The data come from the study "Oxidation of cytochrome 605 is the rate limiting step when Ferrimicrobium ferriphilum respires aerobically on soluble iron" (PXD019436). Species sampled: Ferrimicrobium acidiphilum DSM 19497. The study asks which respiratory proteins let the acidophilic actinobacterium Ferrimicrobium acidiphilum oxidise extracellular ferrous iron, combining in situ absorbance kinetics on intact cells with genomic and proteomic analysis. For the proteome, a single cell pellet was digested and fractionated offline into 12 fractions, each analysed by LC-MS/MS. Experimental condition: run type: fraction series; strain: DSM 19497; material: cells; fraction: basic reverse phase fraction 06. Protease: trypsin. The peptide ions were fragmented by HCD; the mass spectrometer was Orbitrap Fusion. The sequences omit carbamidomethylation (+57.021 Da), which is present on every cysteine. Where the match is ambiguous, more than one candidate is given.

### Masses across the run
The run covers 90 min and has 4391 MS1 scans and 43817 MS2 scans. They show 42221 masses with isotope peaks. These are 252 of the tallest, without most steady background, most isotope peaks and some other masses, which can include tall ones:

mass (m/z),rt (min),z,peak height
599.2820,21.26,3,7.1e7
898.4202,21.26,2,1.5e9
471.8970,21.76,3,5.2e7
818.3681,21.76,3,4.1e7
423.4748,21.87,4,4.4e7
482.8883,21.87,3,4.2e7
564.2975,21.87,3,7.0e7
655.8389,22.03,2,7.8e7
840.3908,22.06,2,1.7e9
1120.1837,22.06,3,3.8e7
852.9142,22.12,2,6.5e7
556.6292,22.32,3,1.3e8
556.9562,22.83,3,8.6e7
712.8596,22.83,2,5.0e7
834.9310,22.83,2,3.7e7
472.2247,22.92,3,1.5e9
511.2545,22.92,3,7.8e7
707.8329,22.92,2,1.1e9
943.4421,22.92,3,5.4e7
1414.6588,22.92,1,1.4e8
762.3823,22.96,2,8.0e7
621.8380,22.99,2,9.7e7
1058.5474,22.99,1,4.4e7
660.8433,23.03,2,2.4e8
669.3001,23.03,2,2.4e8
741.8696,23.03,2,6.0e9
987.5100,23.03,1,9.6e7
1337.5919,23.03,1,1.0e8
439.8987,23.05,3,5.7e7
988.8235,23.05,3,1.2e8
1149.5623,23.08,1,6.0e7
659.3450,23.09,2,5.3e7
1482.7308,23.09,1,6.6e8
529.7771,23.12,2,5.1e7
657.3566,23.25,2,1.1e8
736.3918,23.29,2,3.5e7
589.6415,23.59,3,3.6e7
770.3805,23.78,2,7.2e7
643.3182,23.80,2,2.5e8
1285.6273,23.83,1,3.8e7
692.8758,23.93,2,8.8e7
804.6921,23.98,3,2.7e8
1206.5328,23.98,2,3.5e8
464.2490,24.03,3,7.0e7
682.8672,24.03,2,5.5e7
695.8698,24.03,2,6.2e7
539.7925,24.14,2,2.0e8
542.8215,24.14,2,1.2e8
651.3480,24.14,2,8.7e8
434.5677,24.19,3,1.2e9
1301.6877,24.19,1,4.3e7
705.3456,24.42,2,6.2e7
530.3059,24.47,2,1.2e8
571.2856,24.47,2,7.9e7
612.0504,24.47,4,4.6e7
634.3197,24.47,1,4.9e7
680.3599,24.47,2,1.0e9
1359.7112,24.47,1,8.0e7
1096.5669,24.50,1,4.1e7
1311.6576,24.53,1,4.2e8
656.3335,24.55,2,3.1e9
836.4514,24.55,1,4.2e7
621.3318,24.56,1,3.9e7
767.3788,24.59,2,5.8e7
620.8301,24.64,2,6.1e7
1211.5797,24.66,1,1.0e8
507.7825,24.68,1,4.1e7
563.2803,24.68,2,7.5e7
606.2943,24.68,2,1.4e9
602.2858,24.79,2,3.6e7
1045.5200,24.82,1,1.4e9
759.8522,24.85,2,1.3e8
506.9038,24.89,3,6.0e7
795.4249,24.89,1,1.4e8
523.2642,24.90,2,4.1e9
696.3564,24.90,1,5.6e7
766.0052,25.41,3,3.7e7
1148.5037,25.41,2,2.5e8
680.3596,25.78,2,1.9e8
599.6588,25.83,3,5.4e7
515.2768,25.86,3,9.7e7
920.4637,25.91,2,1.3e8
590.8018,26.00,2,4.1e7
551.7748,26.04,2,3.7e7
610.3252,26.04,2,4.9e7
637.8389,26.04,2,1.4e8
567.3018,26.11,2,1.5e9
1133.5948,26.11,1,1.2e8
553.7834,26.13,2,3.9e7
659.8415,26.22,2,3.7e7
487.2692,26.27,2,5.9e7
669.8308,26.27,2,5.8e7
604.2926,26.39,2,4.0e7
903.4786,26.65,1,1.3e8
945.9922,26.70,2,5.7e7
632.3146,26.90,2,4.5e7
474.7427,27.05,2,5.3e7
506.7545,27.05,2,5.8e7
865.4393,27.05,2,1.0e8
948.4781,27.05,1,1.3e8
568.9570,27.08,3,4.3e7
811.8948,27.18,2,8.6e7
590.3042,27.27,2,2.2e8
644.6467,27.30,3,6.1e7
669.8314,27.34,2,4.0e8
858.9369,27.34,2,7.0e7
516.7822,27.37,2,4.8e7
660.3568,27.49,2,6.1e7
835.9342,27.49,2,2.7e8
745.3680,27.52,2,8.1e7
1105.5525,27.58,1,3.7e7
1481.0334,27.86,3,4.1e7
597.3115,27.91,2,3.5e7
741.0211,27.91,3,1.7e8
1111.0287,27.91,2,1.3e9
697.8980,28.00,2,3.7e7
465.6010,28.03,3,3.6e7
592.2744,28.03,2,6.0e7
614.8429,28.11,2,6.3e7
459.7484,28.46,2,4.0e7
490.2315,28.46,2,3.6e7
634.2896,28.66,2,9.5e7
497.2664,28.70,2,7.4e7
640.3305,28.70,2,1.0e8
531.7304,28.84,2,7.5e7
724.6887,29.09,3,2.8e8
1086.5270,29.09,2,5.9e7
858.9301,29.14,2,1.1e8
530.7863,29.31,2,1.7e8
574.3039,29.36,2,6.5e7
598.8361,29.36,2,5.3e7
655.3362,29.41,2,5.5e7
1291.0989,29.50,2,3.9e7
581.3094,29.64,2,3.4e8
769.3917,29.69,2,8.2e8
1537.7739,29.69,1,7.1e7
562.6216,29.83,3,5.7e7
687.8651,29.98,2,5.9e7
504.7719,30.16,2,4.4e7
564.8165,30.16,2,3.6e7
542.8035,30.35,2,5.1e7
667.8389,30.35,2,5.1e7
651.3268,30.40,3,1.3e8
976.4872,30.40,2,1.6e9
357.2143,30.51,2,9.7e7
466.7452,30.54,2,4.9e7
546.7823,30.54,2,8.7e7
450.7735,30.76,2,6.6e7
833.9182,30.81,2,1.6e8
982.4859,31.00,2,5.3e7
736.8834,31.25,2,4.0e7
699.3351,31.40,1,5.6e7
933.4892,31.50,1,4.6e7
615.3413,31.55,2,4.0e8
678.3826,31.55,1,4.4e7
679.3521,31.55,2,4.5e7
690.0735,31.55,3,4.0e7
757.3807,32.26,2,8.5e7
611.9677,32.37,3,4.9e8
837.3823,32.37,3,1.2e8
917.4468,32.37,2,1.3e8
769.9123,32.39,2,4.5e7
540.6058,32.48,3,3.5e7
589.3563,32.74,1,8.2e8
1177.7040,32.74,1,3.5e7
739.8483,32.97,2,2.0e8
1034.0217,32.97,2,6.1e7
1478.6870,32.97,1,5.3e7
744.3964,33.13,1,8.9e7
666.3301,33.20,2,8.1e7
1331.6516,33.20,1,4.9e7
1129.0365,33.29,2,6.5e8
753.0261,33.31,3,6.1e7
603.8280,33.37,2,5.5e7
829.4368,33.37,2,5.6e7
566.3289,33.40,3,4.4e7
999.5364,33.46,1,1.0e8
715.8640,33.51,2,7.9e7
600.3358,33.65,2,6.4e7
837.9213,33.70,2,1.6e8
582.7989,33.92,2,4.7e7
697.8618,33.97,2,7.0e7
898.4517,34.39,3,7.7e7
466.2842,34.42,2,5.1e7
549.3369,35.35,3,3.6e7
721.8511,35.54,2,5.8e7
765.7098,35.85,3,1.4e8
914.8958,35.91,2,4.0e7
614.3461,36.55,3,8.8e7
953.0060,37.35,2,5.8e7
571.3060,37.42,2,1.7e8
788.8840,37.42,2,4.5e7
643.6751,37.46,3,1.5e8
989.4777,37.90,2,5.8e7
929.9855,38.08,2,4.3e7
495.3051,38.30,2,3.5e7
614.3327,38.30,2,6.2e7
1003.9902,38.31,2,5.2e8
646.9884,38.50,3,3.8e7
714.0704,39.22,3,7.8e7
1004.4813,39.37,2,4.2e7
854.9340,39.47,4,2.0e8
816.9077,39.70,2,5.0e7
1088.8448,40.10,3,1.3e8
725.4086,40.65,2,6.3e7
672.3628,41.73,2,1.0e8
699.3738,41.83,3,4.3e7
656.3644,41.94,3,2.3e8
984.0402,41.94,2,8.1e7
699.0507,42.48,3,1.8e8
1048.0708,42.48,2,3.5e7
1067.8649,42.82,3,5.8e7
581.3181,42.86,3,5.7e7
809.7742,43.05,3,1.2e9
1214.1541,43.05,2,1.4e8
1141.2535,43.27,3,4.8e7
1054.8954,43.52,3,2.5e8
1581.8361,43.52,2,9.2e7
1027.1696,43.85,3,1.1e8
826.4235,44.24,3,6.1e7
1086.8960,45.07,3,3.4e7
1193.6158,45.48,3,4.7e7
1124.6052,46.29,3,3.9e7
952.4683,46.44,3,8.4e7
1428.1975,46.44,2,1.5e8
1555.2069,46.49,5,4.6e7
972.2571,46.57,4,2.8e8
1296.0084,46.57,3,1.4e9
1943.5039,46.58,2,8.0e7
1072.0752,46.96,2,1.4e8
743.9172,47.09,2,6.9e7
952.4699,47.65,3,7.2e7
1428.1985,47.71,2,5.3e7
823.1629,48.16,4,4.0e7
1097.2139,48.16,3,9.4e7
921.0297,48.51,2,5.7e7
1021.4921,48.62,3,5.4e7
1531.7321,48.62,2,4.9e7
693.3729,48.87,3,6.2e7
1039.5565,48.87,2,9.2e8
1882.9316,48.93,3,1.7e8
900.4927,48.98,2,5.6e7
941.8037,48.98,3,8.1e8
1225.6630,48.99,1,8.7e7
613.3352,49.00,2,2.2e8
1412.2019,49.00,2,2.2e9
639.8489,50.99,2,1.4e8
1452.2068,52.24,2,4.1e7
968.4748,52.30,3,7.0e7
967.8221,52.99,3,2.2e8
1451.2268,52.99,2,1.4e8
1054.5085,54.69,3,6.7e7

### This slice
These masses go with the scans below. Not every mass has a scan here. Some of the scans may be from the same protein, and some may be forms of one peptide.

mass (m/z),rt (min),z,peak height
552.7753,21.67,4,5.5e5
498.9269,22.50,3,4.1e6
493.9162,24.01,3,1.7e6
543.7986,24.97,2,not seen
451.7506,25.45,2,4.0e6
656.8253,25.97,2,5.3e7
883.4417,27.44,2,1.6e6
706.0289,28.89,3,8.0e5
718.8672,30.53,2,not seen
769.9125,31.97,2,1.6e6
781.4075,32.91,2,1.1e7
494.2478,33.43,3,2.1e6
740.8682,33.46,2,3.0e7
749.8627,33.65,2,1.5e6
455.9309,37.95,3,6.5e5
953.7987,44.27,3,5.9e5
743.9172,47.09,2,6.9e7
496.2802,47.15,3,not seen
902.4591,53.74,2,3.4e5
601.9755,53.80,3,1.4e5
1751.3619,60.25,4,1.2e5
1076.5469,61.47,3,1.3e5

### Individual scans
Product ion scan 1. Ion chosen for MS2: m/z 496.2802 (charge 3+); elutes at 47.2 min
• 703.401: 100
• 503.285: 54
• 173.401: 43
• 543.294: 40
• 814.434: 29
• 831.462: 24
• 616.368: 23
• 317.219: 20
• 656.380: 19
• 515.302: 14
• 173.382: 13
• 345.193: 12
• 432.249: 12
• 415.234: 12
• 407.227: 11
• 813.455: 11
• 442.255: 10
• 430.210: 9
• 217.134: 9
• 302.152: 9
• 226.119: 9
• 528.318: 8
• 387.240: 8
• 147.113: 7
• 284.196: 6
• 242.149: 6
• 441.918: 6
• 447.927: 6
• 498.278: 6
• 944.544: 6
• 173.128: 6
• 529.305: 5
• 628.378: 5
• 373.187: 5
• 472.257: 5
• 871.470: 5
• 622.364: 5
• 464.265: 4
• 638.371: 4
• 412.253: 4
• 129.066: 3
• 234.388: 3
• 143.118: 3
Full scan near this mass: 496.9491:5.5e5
Ranking:
1) AGPFGLLQSLADGIK, confident
Source protein: NADH-quinone oxidoreductase subunit H (nqo8, A0A0D8FWK4)
Fragment annotation: 129.066 = b2+, 147.113 = y1+, 226.119 = b3+, 242.149 = internal LQ, 284.196 = internal GLL, 302.152 = internal GPF, 317.219 = y3+, 345.193 = a4+, 373.187 = b4+, 407.227 = y8-H2O++, 412.253 = internal GLLQ, 415.234 = internal PFGL, 430.210 = b5+, 432.249 = y4+, 464.265 = y9-NH3++, 503.285 = y5+, 515.302 = a6+, 528.318 = internal PFGLL, 543.294 = b6+, 616.368 = y6+, 622.364 = y12-H2O++, 638.371 = b7-H2O+, 656.380 = b7+, 703.401 = y7+, 813.455 = y8-H2O+, 814.434 = y8-NH3+, 831.462 = y8+, 871.470 = b9+, 944.544 = y9+

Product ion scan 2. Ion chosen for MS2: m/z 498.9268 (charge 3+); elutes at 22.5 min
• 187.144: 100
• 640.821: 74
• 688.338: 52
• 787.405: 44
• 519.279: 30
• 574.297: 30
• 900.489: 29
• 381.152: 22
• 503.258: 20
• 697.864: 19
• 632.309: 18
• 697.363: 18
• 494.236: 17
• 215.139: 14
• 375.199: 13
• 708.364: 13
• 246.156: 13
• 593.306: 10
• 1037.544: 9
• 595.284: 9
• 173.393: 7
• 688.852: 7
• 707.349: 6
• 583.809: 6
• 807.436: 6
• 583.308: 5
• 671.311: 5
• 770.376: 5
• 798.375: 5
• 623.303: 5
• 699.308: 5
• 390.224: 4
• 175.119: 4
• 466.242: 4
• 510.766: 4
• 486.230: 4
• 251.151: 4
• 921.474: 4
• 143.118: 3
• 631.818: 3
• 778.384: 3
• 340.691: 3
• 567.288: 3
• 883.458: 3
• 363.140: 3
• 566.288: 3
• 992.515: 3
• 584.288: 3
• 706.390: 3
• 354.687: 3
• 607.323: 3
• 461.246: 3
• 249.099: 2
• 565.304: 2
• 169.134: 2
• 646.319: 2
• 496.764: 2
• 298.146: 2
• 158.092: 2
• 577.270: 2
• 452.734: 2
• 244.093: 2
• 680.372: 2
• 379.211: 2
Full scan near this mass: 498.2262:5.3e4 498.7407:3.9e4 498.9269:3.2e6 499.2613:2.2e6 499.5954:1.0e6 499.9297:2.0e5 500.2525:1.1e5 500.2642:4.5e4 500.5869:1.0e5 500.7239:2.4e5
Ranking:
1) TLDQHLVNAQEAR, confident
Source protein: DNA topoisomerase 1 (topA, A0A0D8FUM1)
Fragment annotation: 158.092 = y1-NH3+, 175.119 = y1+, 187.144 = a2+, 215.139 = b2+, 244.093 = internal DQ, 246.156 = y2+, 251.151 = internal HL, 298.146 = b5++, 354.687 = b6++, 375.199 = y3+, 379.211 = internal QHL, 381.152 = internal DQH, 452.734 = b8-NH3++, 461.246 = b8++, 486.230 = y4-NH3+, 494.236 = internal LDQH, 496.764 = b9++, 503.258 = y4+, 510.766 = y9-NH3++, 519.279 = y9++, 567.288 = a5+, 574.297 = y5+, 577.270 = b5-H2O+, 583.308 = y10++, 583.809 = y10++ 13C, 595.284 = b5+, 631.818 = y11-H2O++, 632.309 = y11-NH3++, 640.821 = y11++, 671.311 = y6-NH3+, 680.372 = a6+, 688.338 = y6+, 688.852 = y12-NH3++, 697.363 = y12++, 697.864 = y12++ 13C, 708.364 = b6+, 770.376 = y7-NH3+, 787.405 = y7+, 807.436 = b7+, 883.458 = y8-NH3+, 900.489 = y8+, 921.474 = b8+, 992.515 = b9+, 1037.544 = y9+

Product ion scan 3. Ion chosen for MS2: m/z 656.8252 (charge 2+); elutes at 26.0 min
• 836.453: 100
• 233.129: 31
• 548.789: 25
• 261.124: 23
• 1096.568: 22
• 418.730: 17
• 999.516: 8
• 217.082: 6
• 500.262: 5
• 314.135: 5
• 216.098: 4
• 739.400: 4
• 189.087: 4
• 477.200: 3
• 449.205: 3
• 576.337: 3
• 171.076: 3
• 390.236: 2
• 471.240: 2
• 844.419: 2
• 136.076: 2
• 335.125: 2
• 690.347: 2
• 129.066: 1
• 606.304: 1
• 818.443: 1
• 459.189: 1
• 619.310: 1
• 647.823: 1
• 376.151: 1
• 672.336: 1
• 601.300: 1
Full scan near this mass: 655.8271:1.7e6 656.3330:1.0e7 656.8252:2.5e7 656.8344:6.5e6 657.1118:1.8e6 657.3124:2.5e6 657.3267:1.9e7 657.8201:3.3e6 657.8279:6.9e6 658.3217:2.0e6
Ranking:
1) SRCHLGIGDGAK(ac), possible
Source protein: Uncharacterized protein (FEAC_27170, A0A0D8FQH1), if the peptide is right
Fragment annotation: 647.823 = parent-H2O++
Probable second peptide in the scan: TNPYPYSVTAAK (2+, m/z 656.33): 216.098 = b2+, 390.236 = y4+, 576.337 = y6+, 739.400 = y7+, 836.453 = y8+, 999.516 = y9+, 1096.568 = y10+

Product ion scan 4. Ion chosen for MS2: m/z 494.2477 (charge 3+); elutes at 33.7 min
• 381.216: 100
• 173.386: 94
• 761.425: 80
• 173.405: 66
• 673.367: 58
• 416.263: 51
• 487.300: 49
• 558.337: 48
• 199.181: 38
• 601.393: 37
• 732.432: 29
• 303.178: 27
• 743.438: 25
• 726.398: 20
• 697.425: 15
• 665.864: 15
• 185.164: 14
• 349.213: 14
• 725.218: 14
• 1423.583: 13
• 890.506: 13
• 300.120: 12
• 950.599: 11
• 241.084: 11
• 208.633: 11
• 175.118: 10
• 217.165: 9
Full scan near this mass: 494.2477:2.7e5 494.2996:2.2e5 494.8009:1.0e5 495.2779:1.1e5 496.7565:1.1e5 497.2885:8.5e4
Ranking:
1) STEIETFDAALQR, confident
Source protein: Peptide deformylase (def, A0A0D8FST1)
Fragment annotation: 175.118 = y1+, 208.633 = y3++, 300.120 = b3-H2O+, 303.178 = y2+, 416.263 = y3+, 487.300 = y4+, 558.337 = y5+, 673.367 = y6+

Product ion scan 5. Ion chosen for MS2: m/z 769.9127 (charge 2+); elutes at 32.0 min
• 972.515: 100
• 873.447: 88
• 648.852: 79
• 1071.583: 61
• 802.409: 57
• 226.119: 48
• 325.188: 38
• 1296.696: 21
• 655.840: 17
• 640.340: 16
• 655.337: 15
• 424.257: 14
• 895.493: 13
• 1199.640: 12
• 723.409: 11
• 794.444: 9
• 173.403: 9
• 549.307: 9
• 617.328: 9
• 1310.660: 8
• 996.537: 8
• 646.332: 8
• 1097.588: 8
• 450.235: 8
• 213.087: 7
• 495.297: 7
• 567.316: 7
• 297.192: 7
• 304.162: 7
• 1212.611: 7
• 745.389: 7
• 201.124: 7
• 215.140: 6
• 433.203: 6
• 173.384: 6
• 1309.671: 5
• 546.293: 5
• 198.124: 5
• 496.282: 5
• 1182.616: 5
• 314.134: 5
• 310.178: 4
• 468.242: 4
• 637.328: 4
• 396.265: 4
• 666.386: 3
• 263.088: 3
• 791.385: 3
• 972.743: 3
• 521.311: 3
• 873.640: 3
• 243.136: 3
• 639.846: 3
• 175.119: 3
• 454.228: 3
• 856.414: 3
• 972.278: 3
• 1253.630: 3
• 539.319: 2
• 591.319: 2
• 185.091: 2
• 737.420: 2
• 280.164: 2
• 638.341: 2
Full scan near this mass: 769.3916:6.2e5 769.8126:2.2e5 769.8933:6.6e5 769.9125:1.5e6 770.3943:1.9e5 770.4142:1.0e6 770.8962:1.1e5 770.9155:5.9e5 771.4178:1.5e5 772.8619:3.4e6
Ranking:
1) ELPQVVAGQALEER, confident
Source protein: DNA topoisomerase 1 (topA, A0A0D8FUM1)
Fragment annotation: 175.119 = y1+, 198.124 = internal PQ-CO, 215.140 = a2+, 226.119 = internal PQ, 243.136 = b2+, 304.162 = y2+, 325.188 = internal PQV, 424.257 = internal PQVV, 433.203 = y3+, 450.235 = b4-H2O+, 468.242 = b4+, 495.297 = internal PQVVA, 539.319 = a5+, 546.293 = y4+, 549.307 = b5-H2O+, 567.316 = b5+, 591.319 = y11-H2O++, 617.328 = y5+, 639.846 = y12-H2O++, 640.340 = y12-NH3++, 648.852 = y12++, 666.386 = b6+, 737.420 = b7+, 745.389 = y6+, 794.444 = b8+, 802.409 = y7+, 856.414 = y8-NH3+, 873.447 = y8+, 972.515 = y9+, 1071.583 = y10+, 1182.616 = y11-NH3+, 1199.640 = y11+, 1296.696 = y12+

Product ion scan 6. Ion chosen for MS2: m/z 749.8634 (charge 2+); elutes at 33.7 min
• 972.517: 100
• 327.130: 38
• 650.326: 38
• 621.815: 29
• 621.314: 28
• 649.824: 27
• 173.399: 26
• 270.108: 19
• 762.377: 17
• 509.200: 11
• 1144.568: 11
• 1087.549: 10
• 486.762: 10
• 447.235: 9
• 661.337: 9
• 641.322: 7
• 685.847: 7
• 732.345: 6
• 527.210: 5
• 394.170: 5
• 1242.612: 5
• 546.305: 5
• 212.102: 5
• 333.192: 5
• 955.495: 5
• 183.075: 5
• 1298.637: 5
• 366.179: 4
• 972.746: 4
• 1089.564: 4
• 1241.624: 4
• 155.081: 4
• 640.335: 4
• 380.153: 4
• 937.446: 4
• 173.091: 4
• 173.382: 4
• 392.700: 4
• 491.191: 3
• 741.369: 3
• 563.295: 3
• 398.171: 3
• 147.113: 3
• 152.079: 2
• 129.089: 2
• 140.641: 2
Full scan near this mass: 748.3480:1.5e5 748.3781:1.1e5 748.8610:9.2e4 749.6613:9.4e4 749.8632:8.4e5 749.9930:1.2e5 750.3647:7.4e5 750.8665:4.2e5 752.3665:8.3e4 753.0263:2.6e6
Ranking:
1) EAGPGDPLTDVNWK, confident
Source protein: DUF58 domain-containing protein (FEAC_03290, A0A0D8FYW0)
Fragment annotation: 147.113 = y1+, 155.081 = internal GP, 173.091 = a2+, 183.075 = b2-H2O+, 212.102 = internal GPG, 270.108 = internal PGD, 327.130 = internal GPGD, 333.192 = y2+, 394.170 = b5-H2O+, 447.235 = y3+, 486.762 = y8++, 509.200 = b6-H2O+, 527.210 = b6+, 546.305 = y4+, 621.314 = y11++, 621.815 = y11++ 13C, 640.335 = internal PLTDVN, 649.824 = y12++, 650.326 = y12++ 13C, 661.337 = y5+, 762.377 = y6+, 955.495 = y8-NH3+, 972.517 = y8+, 1087.549 = y9+, 1144.568 = y10+, 1241.624 = y11+, 1298.637 = y12+

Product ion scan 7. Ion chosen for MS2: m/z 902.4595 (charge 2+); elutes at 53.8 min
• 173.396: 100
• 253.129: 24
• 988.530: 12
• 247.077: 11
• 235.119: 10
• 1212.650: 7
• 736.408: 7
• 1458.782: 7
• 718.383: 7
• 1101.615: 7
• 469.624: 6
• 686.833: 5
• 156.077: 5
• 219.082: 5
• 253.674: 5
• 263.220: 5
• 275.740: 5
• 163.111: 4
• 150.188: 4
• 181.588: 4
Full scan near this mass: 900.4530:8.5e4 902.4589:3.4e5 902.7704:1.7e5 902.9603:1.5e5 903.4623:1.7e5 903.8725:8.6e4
Ranking:
1) DMVTQQLGTFLGFIPH, probable
Source protein: NADH-quinone oxidoreductase subunit H (nqo8, A0A0D8FWK4)
Fragment annotation: 156.077 = y1+, 219.082 = a2+, 235.119 = y2-H2O+, 247.077 = b2+, 253.129 = y2+, 988.530 = y9+, 1101.615 = y10+, 1212.650 = y11-NH3+, 1458.782 = y13+

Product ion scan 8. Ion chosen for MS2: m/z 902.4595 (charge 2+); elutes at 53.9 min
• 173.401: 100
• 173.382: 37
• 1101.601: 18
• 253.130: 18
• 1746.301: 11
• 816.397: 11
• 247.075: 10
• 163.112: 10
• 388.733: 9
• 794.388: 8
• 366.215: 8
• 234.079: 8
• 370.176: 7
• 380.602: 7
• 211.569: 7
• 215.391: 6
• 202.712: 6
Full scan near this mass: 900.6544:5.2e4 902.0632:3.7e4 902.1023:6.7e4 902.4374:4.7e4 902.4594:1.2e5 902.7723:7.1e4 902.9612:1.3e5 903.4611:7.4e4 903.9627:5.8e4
The same precursor as scan 7 and at about the same time. Shared peaks include that scan's b2+, y2+ and y10+.
Ranking:
1) DMVTQQLGTFLGFIPH, probable
Source protein: NADH-quinone oxidoreductase subunit H (nqo8, A0A0D8FWK4)
Fragment annotation: 247.075 = b2+, 253.130 = y2+, 366.215 = y3+, 816.397 = b7+, 1101.601 = y10+

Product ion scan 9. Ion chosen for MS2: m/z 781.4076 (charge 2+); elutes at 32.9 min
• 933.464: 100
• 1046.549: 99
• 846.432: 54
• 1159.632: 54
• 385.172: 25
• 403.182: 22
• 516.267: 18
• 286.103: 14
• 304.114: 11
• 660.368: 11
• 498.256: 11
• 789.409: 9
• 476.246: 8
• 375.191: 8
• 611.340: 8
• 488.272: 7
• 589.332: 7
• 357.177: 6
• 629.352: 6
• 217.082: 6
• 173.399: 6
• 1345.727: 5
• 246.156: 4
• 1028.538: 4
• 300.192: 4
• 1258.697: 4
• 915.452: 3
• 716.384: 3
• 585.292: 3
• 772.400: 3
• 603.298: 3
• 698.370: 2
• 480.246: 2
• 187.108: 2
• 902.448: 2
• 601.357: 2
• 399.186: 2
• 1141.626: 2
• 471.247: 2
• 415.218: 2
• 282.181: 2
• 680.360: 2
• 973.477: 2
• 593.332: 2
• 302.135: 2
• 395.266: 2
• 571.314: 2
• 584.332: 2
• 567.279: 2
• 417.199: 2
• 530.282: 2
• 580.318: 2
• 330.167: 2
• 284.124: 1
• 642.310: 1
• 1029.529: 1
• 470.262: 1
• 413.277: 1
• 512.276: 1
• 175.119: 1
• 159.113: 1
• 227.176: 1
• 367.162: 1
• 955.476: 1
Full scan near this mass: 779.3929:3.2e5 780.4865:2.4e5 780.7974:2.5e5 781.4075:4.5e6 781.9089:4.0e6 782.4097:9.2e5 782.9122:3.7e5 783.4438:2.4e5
Ranking:
1) TDSVILSGEALTEAR, confident
Source protein: DNA topoisomerase 1 (topA, A0A0D8FUM1)
Fragment annotation: 159.113 = internal SV-CO, 175.119 = y1+, 187.108 = internal SV, 217.082 = b2+, 227.176 = internal IL, 246.156 = y2+, 282.181 = internal SVI-H2O, 284.124 = internal DSV-H2O, 286.103 = b3-H2O+, 300.192 = internal SVI, 302.135 = internal DSV, 304.114 = b3+, 385.172 = b4-H2O+, 403.182 = b4+, 413.277 = internal SVIL, 415.218 = internal DSVI, 476.246 = y4+, 488.272 = a5+, 498.256 = b5-H2O+, 516.267 = b5+, 571.314 = y5-H2O+, 580.318 = y11++, 589.332 = y5+, 601.357 = a6+, 611.340 = b6-H2O+, 629.352 = b6+, 660.368 = y6+, 698.370 = b7-H2O+, 716.384 = b7+, 772.400 = parent-H2O++, 789.409 = y7+, 846.432 = y8+, 902.448 = b9+, 915.452 = y9-H2O+, 933.464 = y9+, 955.476 = b10-H2O+, 973.477 = b10+, 1028.538 = y10-H2O+, 1029.529 = y10-NH3+, 1046.549 = y10+, 1141.626 = y11-H2O+, 1159.632 = y11+, 1258.697 = y12+, 1345.727 = y13+

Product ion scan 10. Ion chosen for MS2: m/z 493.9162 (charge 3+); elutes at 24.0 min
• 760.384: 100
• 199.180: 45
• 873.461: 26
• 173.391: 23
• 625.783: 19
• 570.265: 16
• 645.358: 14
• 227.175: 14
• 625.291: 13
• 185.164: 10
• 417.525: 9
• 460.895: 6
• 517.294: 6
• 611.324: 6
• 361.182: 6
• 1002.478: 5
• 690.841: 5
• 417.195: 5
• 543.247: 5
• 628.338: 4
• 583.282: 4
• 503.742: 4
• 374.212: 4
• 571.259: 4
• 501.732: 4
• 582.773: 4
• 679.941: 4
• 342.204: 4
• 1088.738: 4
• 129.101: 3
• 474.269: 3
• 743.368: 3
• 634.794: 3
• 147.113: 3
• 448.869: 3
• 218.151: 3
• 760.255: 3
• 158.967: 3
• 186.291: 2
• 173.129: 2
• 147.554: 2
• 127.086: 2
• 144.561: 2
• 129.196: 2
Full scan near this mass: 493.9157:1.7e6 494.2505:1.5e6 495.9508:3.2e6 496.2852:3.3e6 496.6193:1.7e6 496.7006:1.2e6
Ranking:
1) VLQHEFDHLEGR, confident
Source protein: Peptide deformylase (def, A0A0D8FST1)
Fragment annotation: 185.164 = a2+, 361.182 = y3+, 460.895 = y11+++, 474.269 = y4+, 501.732 = y8++, 503.742 = b8++, 570.265 = y9++, 611.324 = y5+, 625.291 = y10-H2O++, 625.783 = y10-NH3++, 690.841 = y11++, 1002.478 = y8+

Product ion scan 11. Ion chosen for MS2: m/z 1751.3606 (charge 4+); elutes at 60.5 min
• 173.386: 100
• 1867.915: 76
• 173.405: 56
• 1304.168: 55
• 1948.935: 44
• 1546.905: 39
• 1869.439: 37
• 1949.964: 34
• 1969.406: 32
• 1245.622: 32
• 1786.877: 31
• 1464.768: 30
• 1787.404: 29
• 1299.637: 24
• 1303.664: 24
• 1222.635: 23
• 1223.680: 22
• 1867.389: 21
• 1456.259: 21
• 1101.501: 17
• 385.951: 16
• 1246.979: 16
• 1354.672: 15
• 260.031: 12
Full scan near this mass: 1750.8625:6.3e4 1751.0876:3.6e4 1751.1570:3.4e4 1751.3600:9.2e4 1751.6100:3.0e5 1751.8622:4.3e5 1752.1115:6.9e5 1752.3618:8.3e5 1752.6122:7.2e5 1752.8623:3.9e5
Ranking: no peptide assigned

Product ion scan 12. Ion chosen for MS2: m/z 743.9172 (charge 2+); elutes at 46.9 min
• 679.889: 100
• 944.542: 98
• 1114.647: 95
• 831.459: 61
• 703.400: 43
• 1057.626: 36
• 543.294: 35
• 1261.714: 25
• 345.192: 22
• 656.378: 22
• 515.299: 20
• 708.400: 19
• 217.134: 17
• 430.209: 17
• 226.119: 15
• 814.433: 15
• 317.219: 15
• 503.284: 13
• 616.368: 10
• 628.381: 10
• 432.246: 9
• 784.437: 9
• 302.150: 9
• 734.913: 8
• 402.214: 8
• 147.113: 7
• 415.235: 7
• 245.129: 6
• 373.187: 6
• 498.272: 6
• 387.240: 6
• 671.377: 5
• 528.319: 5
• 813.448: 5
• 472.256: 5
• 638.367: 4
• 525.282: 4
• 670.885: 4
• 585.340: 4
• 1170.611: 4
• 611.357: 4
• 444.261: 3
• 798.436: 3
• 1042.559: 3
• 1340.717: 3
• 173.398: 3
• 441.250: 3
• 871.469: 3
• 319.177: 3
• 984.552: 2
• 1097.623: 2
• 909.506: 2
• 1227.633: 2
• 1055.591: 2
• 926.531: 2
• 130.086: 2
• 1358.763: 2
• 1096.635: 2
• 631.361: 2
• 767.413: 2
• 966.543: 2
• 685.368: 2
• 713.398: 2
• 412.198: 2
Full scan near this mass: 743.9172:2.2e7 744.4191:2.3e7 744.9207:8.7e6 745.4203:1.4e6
The same neutral mass as scan 1, in a different charge state and at about the same time. The peaks in common include that scan's y1+, y3+, y4+, y5+, y6+, y7+, y8+ and y9+.
Ranking:
1) AGPFGLLQSLADGIK, confident
Source protein: NADH-quinone oxidoreductase subunit H (nqo8, A0A0D8FWK4)
Fragment annotation: 130.086 = y1-NH3+, 147.113 = y1+, 217.134 = internal PF-CO, 226.119 = b3+, 245.129 = internal PF, 302.150 = internal GPF, 317.219 = y3+, 345.192 = a4+, 373.187 = b4+, 402.214 = a5+, 412.198 = b5-H2O+, 415.235 = internal PFGL, 430.209 = b5+, 432.246 = y4+, 503.284 = y5+, 515.299 = a6+, 525.282 = b6-H2O+, 528.319 = internal PFGLL, 543.294 = b6+, 616.368 = y6+, 628.381 = a7+, 631.361 = y12++, 638.367 = b7-H2O+, 656.378 = b7+, 670.885 = y13-H2O++, 671.377 = y13-NH3++, 679.889 = y13++, 703.400 = y7+, 708.400 = y14++, 734.913 = parent-H2O++, 767.413 = b8-NH3+, 784.437 = b8+, 813.448 = y8-H2O+, 814.433 = y8-NH3+, 831.459 = y8+, 871.469 = b9+, 926.531 = y9-H2O+, 944.542 = y9+, 966.543 = b10-H2O+, 984.552 = b10+, 1055.591 = b11+, 1057.626 = y10+, 1096.635 = y11-H2O+, 1097.623 = y11-NH3+, 1114.647 = y11+, 1170.611 = b12+, 1227.633 = b13+, 1261.714 = y12+, 1340.717 = b14+, 1358.763 = y13+

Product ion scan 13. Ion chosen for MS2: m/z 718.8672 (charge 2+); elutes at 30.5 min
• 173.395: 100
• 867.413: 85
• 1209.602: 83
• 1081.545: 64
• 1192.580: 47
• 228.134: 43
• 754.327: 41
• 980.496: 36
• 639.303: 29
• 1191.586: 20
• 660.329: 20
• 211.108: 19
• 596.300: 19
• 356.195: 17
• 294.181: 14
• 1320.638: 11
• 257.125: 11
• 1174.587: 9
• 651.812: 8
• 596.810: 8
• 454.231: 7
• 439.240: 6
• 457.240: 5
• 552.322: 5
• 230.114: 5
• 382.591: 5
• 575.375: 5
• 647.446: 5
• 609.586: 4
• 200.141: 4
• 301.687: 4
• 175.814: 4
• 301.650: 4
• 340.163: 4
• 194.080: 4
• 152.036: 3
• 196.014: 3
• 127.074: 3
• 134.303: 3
Ranking:
1) VQQTILDSEEFK, confident
Source protein: site-specific DNA-methyltransferase (adenine-specific) (hsdM, A0A0D8FU30)
Fragment annotation: 200.141 = a2+, 211.108 = b2-NH3+, 228.134 = b2+, 230.114 = internal QT, 257.125 = internal QQ, 294.181 = y2+, 356.195 = b3+, 457.240 = b4+, 552.322 = b5-H2O+, 596.300 = y10-H2O++, 639.303 = y5+, 660.329 = y11-H2O++, 754.327 = y6+, 867.413 = y7+, 980.496 = y8+, 1081.545 = y9+, 1191.586 = y10-H2O+, 1192.580 = y10-NH3+, 1209.602 = y10+, 1320.638 = y11-NH3+

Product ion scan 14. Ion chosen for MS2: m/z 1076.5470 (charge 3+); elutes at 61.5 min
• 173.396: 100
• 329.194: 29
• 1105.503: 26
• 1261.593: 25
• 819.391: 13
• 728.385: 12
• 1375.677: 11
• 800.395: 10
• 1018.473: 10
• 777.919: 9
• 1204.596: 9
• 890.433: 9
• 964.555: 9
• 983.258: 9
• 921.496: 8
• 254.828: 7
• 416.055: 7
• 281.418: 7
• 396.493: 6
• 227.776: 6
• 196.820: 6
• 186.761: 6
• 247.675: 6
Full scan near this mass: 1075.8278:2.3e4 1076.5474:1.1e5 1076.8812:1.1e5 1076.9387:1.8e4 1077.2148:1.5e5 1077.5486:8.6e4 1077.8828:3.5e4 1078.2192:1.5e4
Ranking:
1) FGEISDAVAPVAAVAGVLADLGVSSMQLDDPGR, possible
Source protein: Ribosomal RNA small subunit methyltransferase H (rsmH, A0A0D8FU39), if the peptide is right
Fragment annotation: 329.194 = y3+, 800.395 = y7+, 819.391 = b8+, 890.433 = b9+, 1018.473 = y9+, 1105.503 = y10+, 1261.593 = y12+

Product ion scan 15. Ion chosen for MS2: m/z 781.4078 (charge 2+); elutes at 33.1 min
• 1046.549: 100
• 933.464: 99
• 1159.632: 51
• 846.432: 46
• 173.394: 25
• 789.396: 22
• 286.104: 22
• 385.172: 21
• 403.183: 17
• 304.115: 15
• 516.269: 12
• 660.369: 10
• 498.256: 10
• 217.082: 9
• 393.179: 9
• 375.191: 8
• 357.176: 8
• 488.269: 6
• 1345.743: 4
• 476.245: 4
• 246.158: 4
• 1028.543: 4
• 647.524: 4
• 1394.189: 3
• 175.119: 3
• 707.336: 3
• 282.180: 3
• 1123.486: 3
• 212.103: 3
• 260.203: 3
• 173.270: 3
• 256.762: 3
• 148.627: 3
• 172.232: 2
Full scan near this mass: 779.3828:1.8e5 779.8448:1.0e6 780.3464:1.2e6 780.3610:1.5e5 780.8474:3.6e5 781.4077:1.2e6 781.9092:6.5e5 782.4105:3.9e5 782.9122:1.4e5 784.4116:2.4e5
Same precursor as scan 9 and at about the same time. Shared peaks include scan 9's y2+, y4+, y6+, y8+, y9+, y10+, y11+ and y13+.
Ranking:
1) TDSVILSGEALTEAR, confident
Source protein: DNA topoisomerase 1 (topA, A0A0D8FUM1)
Fragment annotation: 175.119 = y1+, 217.082 = b2+, 246.158 = y2+, 286.104 = b3-H2O+, 304.115 = b3+, 385.172 = b4-H2O+, 403.183 = b4+, 476.245 = y4+, 488.269 = a5+, 498.256 = b5-H2O+, 516.269 = b5+, 660.369 = y6+, 846.432 = y8+, 933.464 = y9+, 1028.543 = y10-H2O+, 1046.549 = y10+, 1159.632 = y11+, 1345.743 = y13+

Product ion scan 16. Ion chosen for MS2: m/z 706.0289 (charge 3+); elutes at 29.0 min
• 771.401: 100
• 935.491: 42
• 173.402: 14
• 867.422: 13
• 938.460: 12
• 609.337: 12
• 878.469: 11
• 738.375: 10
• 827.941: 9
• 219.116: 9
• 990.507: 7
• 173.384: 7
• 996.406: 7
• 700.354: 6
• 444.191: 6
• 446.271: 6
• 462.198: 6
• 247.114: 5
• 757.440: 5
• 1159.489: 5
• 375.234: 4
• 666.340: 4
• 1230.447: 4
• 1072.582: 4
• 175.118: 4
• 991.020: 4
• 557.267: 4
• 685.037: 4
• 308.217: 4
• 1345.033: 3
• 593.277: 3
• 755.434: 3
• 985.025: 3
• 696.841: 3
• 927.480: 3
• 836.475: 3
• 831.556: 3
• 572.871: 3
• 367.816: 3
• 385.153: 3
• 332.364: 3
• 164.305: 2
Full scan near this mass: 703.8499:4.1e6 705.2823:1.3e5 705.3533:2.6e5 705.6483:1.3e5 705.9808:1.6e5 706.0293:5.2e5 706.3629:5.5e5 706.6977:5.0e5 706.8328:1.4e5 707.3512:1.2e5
Ranking:
1) M(ox)VNTIPIGETDDGREVVVR, probable
Source protein: DNA topoisomerase 1 (topA, A0A0D8FUM1)
Fragment annotation: 175.118 = y1+, 219.116 = a2+, 247.114 = b2+, 444.191 = b4-H2O+, 462.198 = b4+, 557.267 = b5-H2O+, 666.340 = y12++, 700.354 = parent-NH3+++, 771.401 = y14++, 827.941 = y15++, 878.469 = y16++, 935.491 = y17++, 985.025 = y18++

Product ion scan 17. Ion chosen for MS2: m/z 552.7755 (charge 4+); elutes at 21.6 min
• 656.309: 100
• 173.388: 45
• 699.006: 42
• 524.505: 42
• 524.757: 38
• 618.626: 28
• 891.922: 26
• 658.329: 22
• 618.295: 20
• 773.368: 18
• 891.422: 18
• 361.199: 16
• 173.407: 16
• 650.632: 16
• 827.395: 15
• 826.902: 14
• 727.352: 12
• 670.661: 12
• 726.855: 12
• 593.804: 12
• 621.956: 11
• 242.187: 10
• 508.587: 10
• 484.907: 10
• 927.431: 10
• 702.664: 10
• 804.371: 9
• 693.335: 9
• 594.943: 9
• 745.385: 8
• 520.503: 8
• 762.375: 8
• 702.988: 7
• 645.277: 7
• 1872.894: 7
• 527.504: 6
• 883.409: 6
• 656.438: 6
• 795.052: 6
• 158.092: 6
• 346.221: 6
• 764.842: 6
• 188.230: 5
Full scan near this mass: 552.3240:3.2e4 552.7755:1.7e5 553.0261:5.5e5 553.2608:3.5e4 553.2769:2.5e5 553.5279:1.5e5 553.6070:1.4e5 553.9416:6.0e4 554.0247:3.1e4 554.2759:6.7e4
Ranking:
1) IKNAQ(deam)EAHEAIRPSGDEWR, probable
2) IKN(deam)AQEAHEAIRPSGDEWR, unlikely
Source protein: DNA topoisomerase 1 (topA, A0A0D8FUM1)
Fragment annotation (first sequence): 158.092 = y1-NH3+, 242.187 = b2+, 361.199 = y2+, 484.907 = y12+++, 508.587 = y13+++, 524.505 = y18++++, 524.757 = y18++++ 13C, 593.804 = y10++, 618.295 = y16+++, 618.626 = y16+++ 13C, 645.277 = y5-NH3+, 656.309 = y17+++, 658.329 = y11++, 699.006 = y18+++, 726.855 = y12++, 727.352 = y12++ 13C, 762.375 = y13++, 826.902 = y14++, 891.422 = y15++, 891.922 = y15++ 13C

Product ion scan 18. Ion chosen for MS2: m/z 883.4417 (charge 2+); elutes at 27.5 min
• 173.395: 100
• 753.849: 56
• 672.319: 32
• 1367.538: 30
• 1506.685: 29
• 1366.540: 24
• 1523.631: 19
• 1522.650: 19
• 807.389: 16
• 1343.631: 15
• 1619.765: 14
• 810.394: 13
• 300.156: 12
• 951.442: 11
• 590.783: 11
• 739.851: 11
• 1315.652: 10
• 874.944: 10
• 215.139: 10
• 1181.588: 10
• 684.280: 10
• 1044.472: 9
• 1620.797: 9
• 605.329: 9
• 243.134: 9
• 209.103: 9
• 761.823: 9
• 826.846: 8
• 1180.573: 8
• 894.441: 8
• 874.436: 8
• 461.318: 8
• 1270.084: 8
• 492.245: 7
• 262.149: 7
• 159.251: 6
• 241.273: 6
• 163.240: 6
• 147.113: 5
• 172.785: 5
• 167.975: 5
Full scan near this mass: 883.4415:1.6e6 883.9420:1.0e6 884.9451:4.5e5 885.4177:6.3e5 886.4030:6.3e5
Ranking:
1) HAEITLRDDEYYIK, likely
Source protein: Glycogen accumulation regulator GarA (garA, A0A0D8FXM3), if the peptide is right
Fragment annotation: 147.113 = y1+, 209.103 = b2+, 590.783 = b10++, 672.319 = b11++, 753.849 = b12++, 810.394 = b13++, 874.436 = parent-H2O++, 874.944 = parent-NH3++, 1180.573 = b10+, 1315.652 = y10+, 1343.631 = b11+, 1506.685 = b12+, 1619.765 = b13+

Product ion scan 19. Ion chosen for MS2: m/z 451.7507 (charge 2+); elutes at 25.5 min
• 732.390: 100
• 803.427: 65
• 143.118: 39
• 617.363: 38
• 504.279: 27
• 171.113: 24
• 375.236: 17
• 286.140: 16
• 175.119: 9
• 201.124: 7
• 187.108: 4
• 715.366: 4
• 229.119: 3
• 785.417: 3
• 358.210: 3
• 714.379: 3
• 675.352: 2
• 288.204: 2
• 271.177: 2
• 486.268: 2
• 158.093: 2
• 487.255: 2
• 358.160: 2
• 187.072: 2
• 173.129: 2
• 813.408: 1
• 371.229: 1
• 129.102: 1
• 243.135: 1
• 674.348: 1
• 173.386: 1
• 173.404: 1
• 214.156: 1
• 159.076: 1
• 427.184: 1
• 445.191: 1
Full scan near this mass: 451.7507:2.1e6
Ranking:
1) VADLQ(deam)SLR, confident
Source protein: Large ribosomal subunit protein uL10 (rplJ, A0A0D8FWM3)
Fragment annotation: 143.118 = a2+, 158.093 = y1-NH3+, 159.076 = internal AD-CO, 171.113 = b2+, 173.129 = internal SL-CO, 175.119 = y1+, 187.072 = internal AD, 201.124 = internal SL, 229.119 = internal DL, 243.135 = internal LQ(deam), 271.177 = y2-NH3+, 286.140 = b3+, 288.204 = y2+, 358.160 = internal DLQ(deam), 358.210 = y3-NH3+, 375.236 = y3+, 445.191 = internal DLQ(deam)S, 486.268 = y4-H2O+, 487.255 = y4-NH3+, 504.279 = y4+, 617.363 = y5+, 714.379 = y6-H2O+, 715.366 = y6-NH3+, 732.390 = y6+, 785.417 = y7-H2O+, 803.427 = y7+

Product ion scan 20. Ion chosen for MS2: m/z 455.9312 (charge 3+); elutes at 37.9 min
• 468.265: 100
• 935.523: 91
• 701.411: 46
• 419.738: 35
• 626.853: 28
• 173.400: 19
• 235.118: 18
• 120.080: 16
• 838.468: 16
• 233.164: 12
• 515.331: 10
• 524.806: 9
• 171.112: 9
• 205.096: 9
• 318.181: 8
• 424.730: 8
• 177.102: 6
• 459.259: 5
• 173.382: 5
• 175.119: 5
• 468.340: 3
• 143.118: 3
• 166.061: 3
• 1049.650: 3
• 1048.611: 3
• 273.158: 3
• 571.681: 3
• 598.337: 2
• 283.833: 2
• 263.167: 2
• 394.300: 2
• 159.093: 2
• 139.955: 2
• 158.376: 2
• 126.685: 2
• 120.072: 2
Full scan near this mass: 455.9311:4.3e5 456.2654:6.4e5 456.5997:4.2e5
Ranking:
1) LGFIPHWNIIR, confident
Source protein: NADH-quinone oxidoreductase subunit H (nqo8, A0A0D8FWK4)
Fragment annotation: 120.080 = imm F, 143.118 = a2+, 159.093 = imm W, 171.112 = b2+, 175.119 = y1+, 177.102 = internal GF-CO, 205.096 = internal GF, 235.118 = internal PH, 318.181 = b3+, 419.738 = y6++, 468.265 = y7++, 515.331 = y4+, 524.806 = y8++, 598.337 = y9++, 626.853 = y10++, 701.411 = y5+, 838.468 = y6+, 935.523 = y7+, 1048.611 = y8+

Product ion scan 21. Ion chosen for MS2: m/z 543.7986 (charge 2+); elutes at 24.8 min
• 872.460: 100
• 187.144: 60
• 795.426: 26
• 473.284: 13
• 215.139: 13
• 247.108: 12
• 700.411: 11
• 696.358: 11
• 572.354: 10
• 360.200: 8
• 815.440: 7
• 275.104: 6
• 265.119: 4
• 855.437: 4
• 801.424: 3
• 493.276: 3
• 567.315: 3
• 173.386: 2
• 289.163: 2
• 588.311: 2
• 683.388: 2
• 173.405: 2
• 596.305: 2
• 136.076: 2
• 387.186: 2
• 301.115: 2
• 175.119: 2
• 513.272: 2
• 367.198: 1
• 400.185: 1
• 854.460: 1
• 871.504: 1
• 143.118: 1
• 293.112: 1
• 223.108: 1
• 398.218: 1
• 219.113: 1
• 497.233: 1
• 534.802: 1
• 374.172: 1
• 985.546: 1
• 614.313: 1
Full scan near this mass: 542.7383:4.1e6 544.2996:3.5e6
Ranking:
1) TIGDQVLANR, confident
Source protein: Peptide deformylase (def, A0A0D8FST1)
Fragment annotation: 175.119 = y1+, 187.144 = a2+, 215.139 = b2+, 289.163 = y2+, 301.115 = internal GDQ, 360.200 = y3+, 387.186 = b4+, 400.185 = internal GDQV, 473.284 = y4+, 493.276 = y9++, 497.233 = b5-H2O+, 572.354 = y5+, 596.305 = b6-H2O+, 614.313 = b6+, 683.388 = y6-NH3+, 700.411 = y6+, 815.440 = y7+, 855.437 = y8-NH3+, 872.460 = y8+, 985.546 = y9+

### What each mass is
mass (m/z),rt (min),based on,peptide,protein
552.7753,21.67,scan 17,IKNAQ(deam)EAHEAIRPSGDEWR (site uncertain),topA
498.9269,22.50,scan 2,TLDQHLVNAQEAR,topA
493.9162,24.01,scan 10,VLQHEFDHLEGR,def
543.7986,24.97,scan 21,TIGDQVLANR,def
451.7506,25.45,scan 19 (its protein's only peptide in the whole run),VADLQ(deam)SLR,rplJ (rests on one peptide)
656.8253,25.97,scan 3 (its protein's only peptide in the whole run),SRCHLGIGDGAK(ac) (only a guess),"Uncharacterized protein (A0A0D8FQH1), if the peptide is right (rests on one peptide)"
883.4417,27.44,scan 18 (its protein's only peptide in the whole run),HAEITLRDDEYYIK (uncertain),"garA, if the peptide is right (rests on one peptide)"
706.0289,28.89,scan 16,M(ox)VNTIPIGETDDGREVVVR,topA
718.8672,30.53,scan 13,VQQTILDSEEFK,hsdM
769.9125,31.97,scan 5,ELPQVVAGQALEER,topA
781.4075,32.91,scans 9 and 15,TDSVILSGEALTEAR,topA
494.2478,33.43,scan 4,STEIETFDAALQR,def
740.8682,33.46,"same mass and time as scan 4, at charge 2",STEIETFDAALQR,def
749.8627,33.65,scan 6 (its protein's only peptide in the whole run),EAGPGDPLTDVNWK,DUF58 domain-containing protein (A0A0D8FYW0) (rests on one peptide)
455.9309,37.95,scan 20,LGFIPHWNIIR,nqo8
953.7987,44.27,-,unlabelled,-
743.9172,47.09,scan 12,AGPFGLLQSLADGIK,nqo8
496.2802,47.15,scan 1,AGPFGLLQSLADGIK,nqo8
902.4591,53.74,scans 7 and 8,DMVTQQLGTFLGFIPH,nqo8
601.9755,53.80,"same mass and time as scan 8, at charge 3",DMVTQQLGTFLGFIPH,nqo8
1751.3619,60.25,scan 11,unlabelled,-
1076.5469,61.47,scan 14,FGEISDAVAPVAAVAGVLADLGVSSMQLDDPGR (uncertain),"rsmH, if the peptide is right"

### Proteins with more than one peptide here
- Scans 1, 7, 8, 12 and 20: 3 peptides of NADH-quinone oxidoreductase subunit H (nqo8, A0A0D8FWK4). These scans cover residues 57-71 and 192-212 of its 405 residues.
- Scans 2, 5, 9, 15, 16 and 17: 5 peptides of DNA topoisomerase 1 (topA, A0A0D8FUM1). These scans cover residues 140-152, 328-342, 365-383, 475-488 and 617-635 of its 862 residues.
- Scans 4, 10 and 21: 3 peptides of Peptide deformylase (def, A0A0D8FST1). These scans cover residues 8-30 and 127-138 of its 163 residues.